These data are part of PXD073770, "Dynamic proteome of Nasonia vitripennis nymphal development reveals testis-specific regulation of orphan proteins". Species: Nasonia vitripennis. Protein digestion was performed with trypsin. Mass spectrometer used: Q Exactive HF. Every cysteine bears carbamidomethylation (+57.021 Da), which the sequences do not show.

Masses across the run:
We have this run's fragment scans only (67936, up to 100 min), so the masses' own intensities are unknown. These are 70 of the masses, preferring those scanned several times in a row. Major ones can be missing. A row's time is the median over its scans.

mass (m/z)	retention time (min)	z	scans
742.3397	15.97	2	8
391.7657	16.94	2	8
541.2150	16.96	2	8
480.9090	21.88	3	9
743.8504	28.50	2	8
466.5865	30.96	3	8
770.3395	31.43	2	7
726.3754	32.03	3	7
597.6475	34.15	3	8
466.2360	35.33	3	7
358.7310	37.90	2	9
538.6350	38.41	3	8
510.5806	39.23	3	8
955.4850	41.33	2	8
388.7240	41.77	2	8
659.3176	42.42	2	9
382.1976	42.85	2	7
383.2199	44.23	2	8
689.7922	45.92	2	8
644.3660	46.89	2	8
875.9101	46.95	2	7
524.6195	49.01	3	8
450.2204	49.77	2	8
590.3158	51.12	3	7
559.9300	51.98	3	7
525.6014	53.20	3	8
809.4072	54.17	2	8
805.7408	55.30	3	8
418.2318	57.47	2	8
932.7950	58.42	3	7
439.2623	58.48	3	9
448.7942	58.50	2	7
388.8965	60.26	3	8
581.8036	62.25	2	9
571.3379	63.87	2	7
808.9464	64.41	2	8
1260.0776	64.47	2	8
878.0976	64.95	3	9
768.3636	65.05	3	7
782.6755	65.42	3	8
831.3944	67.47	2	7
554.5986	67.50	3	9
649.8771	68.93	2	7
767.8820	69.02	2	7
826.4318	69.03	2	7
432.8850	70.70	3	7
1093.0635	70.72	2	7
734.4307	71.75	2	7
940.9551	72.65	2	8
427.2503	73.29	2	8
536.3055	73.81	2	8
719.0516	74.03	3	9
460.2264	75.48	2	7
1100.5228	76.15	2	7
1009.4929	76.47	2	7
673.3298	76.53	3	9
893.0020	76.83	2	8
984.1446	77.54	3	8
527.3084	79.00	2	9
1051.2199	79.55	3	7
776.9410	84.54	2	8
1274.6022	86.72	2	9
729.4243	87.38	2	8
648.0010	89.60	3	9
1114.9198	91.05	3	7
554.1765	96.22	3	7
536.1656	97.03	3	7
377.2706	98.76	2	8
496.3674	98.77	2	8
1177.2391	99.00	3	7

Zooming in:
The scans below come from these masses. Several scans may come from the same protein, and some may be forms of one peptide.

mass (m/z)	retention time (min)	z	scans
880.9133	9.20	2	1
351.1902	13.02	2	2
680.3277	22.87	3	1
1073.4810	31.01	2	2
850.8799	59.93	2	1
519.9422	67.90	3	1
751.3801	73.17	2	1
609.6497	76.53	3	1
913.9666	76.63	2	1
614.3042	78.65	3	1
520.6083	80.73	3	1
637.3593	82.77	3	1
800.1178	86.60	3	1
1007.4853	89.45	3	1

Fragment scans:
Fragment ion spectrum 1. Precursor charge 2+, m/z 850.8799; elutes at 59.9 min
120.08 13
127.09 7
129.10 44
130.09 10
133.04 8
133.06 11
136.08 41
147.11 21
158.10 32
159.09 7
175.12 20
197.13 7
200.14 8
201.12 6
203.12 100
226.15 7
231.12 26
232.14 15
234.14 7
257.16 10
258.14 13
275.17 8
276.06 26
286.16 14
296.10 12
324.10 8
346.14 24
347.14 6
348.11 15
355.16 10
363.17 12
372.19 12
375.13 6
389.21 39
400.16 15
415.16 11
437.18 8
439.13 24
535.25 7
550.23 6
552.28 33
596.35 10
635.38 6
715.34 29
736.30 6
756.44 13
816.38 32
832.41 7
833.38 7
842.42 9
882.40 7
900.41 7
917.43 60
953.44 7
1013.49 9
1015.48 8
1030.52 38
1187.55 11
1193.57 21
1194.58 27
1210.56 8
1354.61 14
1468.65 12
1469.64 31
Sequences that fit: not identified
Several fragments fit a peptide of similar m/z: MVDCYLTTYYNQK/2 at m/z 849.88, with y1 147.11, b2 231.12, y2 275.17, b3 346.14, y3 389.21, y5 715.34, y6 816.38, y7 917.43, y8 1030.52, y11 1468.65

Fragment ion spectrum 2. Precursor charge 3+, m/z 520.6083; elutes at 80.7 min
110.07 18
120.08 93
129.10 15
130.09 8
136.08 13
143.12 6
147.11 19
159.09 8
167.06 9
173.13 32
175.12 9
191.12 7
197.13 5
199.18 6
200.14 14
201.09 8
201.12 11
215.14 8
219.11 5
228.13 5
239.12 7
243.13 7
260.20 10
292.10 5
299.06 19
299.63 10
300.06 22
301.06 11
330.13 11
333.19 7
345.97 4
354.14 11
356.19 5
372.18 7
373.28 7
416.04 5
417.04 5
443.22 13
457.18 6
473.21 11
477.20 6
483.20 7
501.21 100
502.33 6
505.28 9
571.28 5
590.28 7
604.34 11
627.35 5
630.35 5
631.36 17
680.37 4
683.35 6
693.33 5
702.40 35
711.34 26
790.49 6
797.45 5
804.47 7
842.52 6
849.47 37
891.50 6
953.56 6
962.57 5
Sequences that fit:
#1 HTDFPLFAEELIK 0.99
Protein: Eukaryotic translation initiation factor 3 subunit J (100122713, A0A7M7G7G8)
Fragment matches: {"147.11": "y1", "260.20": "y2", "373.28": "y3", "502.33": "y4", "631.36": "y5", "702.40": "y6", "849.47": "y7", "239.12": "b2", "354.14": "b3", "501.21": "b4", "299.63": "b5^2", "711.34": "b6", "129.10": "y1-18", "130.09": "y1-17", "483.20": "b4-18", "693.33": "b6-18", "473.21": "a4", "683.35": "a6", "191.12": "internal FA-28", "201.09": "internal AE", "215.14": "internal EL-28", "219.11": "internal FA", "243.13": "internal EL", "330.13": "internal AEE", "372.18": "internal EEL", "443.22": "internal AEEL", "477.20": "internal FAEE", "110.07": "immonium H", "120.08": "immonium F"}

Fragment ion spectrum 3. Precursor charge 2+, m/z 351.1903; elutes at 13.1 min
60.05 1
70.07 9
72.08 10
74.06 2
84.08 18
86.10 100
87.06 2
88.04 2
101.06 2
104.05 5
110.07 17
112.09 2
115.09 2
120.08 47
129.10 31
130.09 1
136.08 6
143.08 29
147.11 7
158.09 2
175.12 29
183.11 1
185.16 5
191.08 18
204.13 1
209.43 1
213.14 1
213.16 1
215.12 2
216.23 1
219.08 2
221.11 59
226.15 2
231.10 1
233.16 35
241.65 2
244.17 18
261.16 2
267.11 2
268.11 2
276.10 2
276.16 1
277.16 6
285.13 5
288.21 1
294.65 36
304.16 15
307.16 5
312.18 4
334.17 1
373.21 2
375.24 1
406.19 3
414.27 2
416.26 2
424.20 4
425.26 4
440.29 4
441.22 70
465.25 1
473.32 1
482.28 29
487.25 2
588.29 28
Sequences that fit: unidentified

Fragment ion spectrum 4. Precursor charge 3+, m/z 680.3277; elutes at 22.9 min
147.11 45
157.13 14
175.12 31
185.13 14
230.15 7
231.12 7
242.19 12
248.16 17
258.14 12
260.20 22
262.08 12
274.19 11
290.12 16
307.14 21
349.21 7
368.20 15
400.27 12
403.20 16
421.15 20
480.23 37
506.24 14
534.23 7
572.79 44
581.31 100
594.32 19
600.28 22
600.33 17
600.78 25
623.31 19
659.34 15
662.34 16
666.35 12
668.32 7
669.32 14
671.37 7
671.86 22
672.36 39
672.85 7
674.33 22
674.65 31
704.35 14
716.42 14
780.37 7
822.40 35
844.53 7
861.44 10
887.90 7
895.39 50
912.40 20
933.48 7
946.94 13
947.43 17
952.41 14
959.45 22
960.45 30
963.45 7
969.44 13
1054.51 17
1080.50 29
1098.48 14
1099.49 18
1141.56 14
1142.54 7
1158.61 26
Sequences that fit:
#1 NPRPGEEDGKHYYFTTK 0.99
Protein: Guanylate kinase (A0A7M7HBE0)
Fragment matches: {"147.11": "y1", "248.16": "y2", "349.21": "y3", "659.34": "y5", "822.40": "y6", "959.45": "y7", "480.23": "y7^2", "572.79": "y9^2", "368.20": "b3", "780.37": "b7", "895.39": "b8", "952.41": "b9", "1080.50": "b10", "946.94": "b16^2", "230.15": "y2-18", "600.28": "b11-18^2", "600.78": "b11-17^2", "887.90": "b15-17^2", "674.33": "prec-18^3", "674.65": "prec-17^3"}

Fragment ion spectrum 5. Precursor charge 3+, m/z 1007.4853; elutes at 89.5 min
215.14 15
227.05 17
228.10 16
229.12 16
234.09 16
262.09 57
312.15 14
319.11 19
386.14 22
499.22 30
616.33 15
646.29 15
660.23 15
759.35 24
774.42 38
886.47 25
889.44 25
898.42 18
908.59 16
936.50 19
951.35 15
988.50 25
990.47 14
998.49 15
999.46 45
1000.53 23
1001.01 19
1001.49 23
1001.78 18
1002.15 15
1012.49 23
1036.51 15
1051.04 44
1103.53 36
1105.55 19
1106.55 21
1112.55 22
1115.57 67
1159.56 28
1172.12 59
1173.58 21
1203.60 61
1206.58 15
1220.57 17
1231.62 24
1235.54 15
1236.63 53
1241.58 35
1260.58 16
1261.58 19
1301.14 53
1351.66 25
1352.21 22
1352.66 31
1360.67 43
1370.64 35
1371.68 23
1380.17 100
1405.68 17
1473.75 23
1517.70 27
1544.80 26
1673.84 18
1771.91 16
Sequences that fit:
#1 TCGTEELETEVVQAIEKDVDASLEAQR 0.99
Protein: 5'-3' exoribonuclease 2 (100119339, A0A7M7IUX8)
Fragment matches: {"774.42": "y7", "889.44": "y8", "988.50": "y9", "1103.53": "y10", "1231.62": "y11", "616.33": "y11^2", "1360.67": "y12", "1473.75": "y13", "1544.80": "y14", "1771.91": "y16", "886.47": "y16^2", "1000.53": "y18^2", "1051.04": "y19^2", "1115.57": "y20^2", "1172.12": "y21^2", "1236.63": "y22^2", "1301.14": "y23^2", "1351.66": "y24^2", "1380.17": "y25^2", "262.09": "b2", "319.11": "b3", "1159.56": "b21^2", "1106.55": "y20-18^2", "1371.68": "y25-17^2", "660.23": "b6-18", "234.09": "a2", "1001.49": "prec-18^3", "229.12": "internal EV"}

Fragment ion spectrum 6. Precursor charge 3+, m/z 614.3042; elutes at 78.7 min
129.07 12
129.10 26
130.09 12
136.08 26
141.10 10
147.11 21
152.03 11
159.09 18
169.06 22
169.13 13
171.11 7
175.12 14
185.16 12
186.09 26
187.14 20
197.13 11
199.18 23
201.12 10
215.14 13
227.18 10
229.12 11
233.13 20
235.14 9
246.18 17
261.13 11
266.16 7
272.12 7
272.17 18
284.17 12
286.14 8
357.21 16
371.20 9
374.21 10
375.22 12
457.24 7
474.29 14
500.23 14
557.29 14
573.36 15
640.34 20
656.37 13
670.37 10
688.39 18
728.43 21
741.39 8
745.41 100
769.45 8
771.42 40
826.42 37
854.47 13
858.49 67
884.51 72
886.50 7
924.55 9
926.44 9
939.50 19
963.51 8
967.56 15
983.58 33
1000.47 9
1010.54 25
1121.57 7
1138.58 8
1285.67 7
Sequences that fit:
#1 GQGPSEFQALWNELHK 0.99
Protein: 5'-3' exoribonuclease 2 (100119339, A0A7M7IUX8)
Fragment matches: {"147.11": "y1", "284.17": "y2", "640.34": "y5", "826.42": "y6", "939.50": "y7", "1010.54": "y8", "1138.58": "y9", "1285.67": "y10", "186.09": "b2", "129.10": "y1-18", "130.09": "y1-17", "266.16": "y2-18", "1121.57": "y9-17", "169.06": "b2-17", "159.09": "immonium W"}
Apparently also in the isolation window: LTLKAEDLVLGDVVEVK/3 at m/z 614.36, with b2 215.14, y2 246.18, y3 375.22, y4 474.29, y5 573.36, y7 745.41, b7 771.42, y8 858.49, b8 884.51, b9 983.58

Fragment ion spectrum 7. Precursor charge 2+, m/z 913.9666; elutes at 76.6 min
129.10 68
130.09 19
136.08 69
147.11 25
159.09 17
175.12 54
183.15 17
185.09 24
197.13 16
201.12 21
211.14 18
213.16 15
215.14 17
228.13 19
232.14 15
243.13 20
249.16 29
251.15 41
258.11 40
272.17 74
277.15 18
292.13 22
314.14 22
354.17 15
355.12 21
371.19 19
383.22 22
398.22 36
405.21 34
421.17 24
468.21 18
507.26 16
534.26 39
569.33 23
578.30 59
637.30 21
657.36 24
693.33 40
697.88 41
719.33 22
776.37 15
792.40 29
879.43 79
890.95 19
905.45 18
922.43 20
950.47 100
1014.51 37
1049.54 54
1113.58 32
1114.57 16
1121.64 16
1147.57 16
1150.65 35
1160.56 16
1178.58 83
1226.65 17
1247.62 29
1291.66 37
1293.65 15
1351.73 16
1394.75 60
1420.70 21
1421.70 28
Sequences that fit:
#1 TTETPALVQQLFDHAR 0.90
Protein: 5'-3' exoribonuclease 2 (100119339, A0A7M7IUX8)
Fragment matches: {"175.12": "y1", "383.22": "y3", "1014.51": "y8", "1113.58": "y9", "1394.75": "y12", "697.88": "y12^2", "185.09": "b2-18", "314.14": "b3-18", "905.45": "prec-17^2"}
Apparently also in the isolation window: LYQEIEVASVDAFQGR/2 at m/z 912.96, with y2 232.14, b2 277.15, b3 405.21, b4 534.26, y5 578.30, y6 693.33, y7 792.40, y8 879.43, y9 950.47, y10 1049.54, y11 1178.58, b11 1247.62, y12 1291.66, y13 1420.70

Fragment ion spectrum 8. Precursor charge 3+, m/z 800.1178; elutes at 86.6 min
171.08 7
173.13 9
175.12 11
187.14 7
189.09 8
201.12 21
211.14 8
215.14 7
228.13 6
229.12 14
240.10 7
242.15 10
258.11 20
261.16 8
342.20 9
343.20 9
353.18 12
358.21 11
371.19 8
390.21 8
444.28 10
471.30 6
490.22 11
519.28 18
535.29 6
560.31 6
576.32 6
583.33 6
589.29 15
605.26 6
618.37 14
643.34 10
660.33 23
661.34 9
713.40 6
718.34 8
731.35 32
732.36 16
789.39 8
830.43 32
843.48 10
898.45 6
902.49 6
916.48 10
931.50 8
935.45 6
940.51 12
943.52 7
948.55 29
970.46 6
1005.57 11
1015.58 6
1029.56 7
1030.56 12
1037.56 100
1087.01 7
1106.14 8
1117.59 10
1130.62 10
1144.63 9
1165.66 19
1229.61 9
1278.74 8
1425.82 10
Sequences that fit:
#1 TSSLNPLFIFIKPPSIPELER 0.99
Protein: Guanylate kinase (A0A7M7HBE0)
Fragment matches: {"175.12": "y1", "643.34": "y5", "940.51": "y8", "1037.56": "y9", "519.28": "y9^2", "1165.66": "y10", "583.33": "y10^2", "1278.74": "y11", "1425.82": "y12", "713.40": "y12^2", "843.48": "y14^2", "948.55": "y16^2", "1005.57": "y17^2", "189.09": "b2", "171.08": "b2-18", "258.11": "b3-18", "371.19": "b4-18", "358.21": "internal PLF", "618.37": "internal PLFIF"}
Apparently also in the isolation window: SAAEM[Oxidation]VLADDNFSSIVAAVEEGR/3 at m/z 799.71, with y4 490.22, y5 589.29, b6 605.26, y6 660.33, b7 718.34, y8 830.43, y9 943.52, y10 1030.56, y11 1117.59

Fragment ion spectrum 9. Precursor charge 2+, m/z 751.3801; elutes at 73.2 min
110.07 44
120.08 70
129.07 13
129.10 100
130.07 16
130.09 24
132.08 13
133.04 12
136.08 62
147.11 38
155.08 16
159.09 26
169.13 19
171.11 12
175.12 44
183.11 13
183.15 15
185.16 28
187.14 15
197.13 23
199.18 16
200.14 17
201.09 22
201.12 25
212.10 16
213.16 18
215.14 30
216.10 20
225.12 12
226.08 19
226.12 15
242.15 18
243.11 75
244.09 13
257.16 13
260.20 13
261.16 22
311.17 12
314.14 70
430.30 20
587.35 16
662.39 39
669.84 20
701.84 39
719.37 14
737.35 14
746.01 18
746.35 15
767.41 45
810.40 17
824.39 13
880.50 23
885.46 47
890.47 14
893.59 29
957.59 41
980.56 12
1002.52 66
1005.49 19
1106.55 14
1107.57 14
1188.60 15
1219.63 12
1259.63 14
Sequences that fit:
#1 NQAWPQDPSAFLK 0.85
#2 something else 0.15
Protein: 5'-3' exoribonuclease 2 (100119339, A0A7M7IUX8)
Fragment matches: {"147.11": "y1", "260.20": "y2", "662.39": "y6", "1002.52": "y9", "1188.60": "y10", "1259.63": "y11", "243.11": "b2", "314.14": "b3", "129.10": "y1-18", "130.09": "y1-17", "226.08": "b2-17", "120.08": "immonium F", "159.09": "immonium W"}

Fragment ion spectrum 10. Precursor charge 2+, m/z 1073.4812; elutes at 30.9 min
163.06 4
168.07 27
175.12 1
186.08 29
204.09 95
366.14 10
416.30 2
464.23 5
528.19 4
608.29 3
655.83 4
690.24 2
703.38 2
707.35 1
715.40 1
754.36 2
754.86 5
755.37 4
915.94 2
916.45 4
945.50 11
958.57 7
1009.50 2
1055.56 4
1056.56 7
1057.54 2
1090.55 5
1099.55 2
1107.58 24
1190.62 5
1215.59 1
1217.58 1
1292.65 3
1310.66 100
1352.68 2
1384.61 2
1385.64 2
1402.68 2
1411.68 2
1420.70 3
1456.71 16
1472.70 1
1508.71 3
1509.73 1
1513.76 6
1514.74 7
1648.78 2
Sequences that fit: no peptide assigned

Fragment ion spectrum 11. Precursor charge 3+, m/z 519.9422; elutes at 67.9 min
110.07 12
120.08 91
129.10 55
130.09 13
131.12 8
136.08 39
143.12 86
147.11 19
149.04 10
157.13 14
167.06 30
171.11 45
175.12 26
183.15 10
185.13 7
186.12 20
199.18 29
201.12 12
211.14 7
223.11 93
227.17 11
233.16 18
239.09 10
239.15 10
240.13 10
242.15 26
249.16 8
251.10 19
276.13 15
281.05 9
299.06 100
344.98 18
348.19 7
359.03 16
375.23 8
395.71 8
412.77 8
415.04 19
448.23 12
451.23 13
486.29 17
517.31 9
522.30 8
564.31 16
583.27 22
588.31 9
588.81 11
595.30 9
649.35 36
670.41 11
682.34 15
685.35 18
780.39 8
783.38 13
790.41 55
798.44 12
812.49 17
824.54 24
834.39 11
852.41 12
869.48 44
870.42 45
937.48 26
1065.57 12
Sequences that fit:
#1 SYIQKFPELFER at M+1 0.99
Protein: 5'-3' exoribonuclease 2 (100119339, A0A7M7IUX8)
Fragment matches: {"175.12": "y1", "451.23": "y3", "564.31": "y4", "790.41": "y6", "395.71": "y6^2", "937.48": "y7", "1065.57": "y8", "251.10": "b2", "588.31": "y9-18^2", "588.81": "y9-17^2", "223.11": "a2", "517.31": "internal IQKF", "120.08": "immonium F", "136.08": "immonium Y"}

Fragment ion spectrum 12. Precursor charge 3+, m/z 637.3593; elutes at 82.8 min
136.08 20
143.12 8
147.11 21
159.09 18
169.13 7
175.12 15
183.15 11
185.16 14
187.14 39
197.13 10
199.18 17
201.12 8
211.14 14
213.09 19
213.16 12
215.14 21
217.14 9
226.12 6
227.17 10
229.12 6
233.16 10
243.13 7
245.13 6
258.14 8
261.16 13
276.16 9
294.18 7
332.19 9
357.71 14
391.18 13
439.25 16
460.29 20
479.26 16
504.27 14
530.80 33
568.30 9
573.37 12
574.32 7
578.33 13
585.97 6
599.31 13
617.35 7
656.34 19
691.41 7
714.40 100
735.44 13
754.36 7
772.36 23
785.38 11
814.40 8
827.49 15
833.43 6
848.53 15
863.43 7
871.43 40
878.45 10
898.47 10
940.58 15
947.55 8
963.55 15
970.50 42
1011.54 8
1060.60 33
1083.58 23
Sequences that fit:
#1 KQEWEAVVLIPLIDEK 0.99
Protein: 5'-3' exoribonuclease 2 (100119339, A0A7M7IUX8)
Fragment matches: {"147.11": "y1", "276.16": "y2", "391.18": "y3", "504.27": "y4", "617.35": "y5", "714.40": "y6", "357.71": "y6^2", "827.49": "y7", "772.36": "b6", "871.43": "b7", "970.50": "b8", "1083.58": "b9", "258.14": "y2-18", "439.25": "internal PLID", "568.30": "internal PLIDE", "159.09": "immonium W"}

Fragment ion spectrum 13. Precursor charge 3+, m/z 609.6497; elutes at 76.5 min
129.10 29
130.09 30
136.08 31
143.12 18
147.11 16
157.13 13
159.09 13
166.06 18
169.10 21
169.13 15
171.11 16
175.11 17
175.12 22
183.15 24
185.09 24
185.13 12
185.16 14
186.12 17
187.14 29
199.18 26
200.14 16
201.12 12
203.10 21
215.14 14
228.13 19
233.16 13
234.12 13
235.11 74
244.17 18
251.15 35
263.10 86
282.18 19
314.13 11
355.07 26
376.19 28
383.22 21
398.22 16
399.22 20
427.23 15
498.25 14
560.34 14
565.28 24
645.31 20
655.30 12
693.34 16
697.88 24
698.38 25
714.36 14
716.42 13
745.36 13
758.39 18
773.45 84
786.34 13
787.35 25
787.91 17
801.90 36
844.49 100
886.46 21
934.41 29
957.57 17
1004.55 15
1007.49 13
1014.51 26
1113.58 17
Same neutral mass as scan 7, at another charge and at about the same time. Shared peaks include scan 7's y1, y3, y8, y9 and y12^2.
Sequences that fit:
#1 TTETPALVQQLFDHAR 0.99
Protein: 5'-3' exoribonuclease 2 (100119339, A0A7M7IUX8)
Fragment matches: {"175.12": "y1", "383.22": "y3", "645.31": "y5", "758.39": "y6", "886.46": "y7", "1014.51": "y8", "1113.58": "y9", "697.88": "y12^2", "203.10": "b2", "714.36": "b7", "185.09": "b2-18", "314.13": "b3-18", "175.11": "a2", "698.38": "y12^2+i"}
Apparently also in the isolation window: DFIAGGVAAAISK/2 at m/z 610.34, with y1 147.11, b2 263.10, b3 376.19, y6 560.34, y9 773.45, y10 844.49

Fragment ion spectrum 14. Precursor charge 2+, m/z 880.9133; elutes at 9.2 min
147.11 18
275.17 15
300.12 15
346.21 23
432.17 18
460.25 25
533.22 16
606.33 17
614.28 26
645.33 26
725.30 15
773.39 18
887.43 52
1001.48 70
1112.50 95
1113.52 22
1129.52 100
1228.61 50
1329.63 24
Sequences that fit:
#1 TSENTVQNNQGQNAQK 0.99
Protein: 5'-3' exoribonuclease 2 (100119339, A0A7M7IUX8)
Fragment matches: {"147.11": "y1", "275.17": "y2", "346.21": "y3", "460.25": "y4", "645.33": "y6", "773.39": "y7", "887.43": "y8", "1001.48": "y9", "1129.52": "y10", "1228.61": "y11", "432.17": "b4", "533.22": "b5", "1112.50": "y10-17", "300.12": "b3-18", "614.28": "b6-18"}

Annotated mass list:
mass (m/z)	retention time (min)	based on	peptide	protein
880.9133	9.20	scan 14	TSENTVQNNQGQNAQK	5'-3' exoribonuclease 2 (A0A7M7IUX8)
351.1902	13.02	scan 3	unknown	-
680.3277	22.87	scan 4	NPRPGEEDGKHYYFTTK	Guanylate kinase (A0A7M7HBE0)
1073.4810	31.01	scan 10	unknown	-
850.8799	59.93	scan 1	unknown	-
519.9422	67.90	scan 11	SYIQKFPELFER at M+1	5'-3' exoribonuclease 2 (A0A7M7IUX8)
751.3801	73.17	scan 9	NQAWPQDPSAFLK	5'-3' exoribonuclease 2 (A0A7M7IUX8)
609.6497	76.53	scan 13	TTETPALVQQLFDHAR	5'-3' exoribonuclease 2 (A0A7M7IUX8)
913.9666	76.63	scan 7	TTETPALVQQLFDHAR	5'-3' exoribonuclease 2 (A0A7M7IUX8)
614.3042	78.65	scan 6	GQGPSEFQALWNELHK	5'-3' exoribonuclease 2 (A0A7M7IUX8)
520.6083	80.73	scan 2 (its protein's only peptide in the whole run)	HTDFPLFAEELIK	Eukaryotic translation initiation factor 3 subunit J (A0A7M7G7G8) (rests on one peptide)
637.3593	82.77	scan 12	KQEWEAVVLIPLIDEK	5'-3' exoribonuclease 2 (A0A7M7IUX8)
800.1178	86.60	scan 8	TSSLNPLFIFIKPPSIPELER	Guanylate kinase (A0A7M7HBE0)
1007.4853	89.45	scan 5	TCGTEELETEVVQAIEKDVDASLEAQR	5'-3' exoribonuclease 2 (A0A7M7IUX8)

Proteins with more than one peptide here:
- Scans 4 and 8: 2 peptides of Guanylate kinase (A0A7M7HBE0). These scans cover residues 66-82 and 136-156 of its 221 residues.
- Scans 5, 6, 7, 9, 11, 12, 13 and 14: 7 peptides of 5'-3' exoribonuclease 2 (100119339, A0A7M7IUX8). These scans cover residues 552-567, 978-989, 1034-1060, 1311-1326, 1363-1375, 1411-1426 and 1704-1719 of its 1747 residues.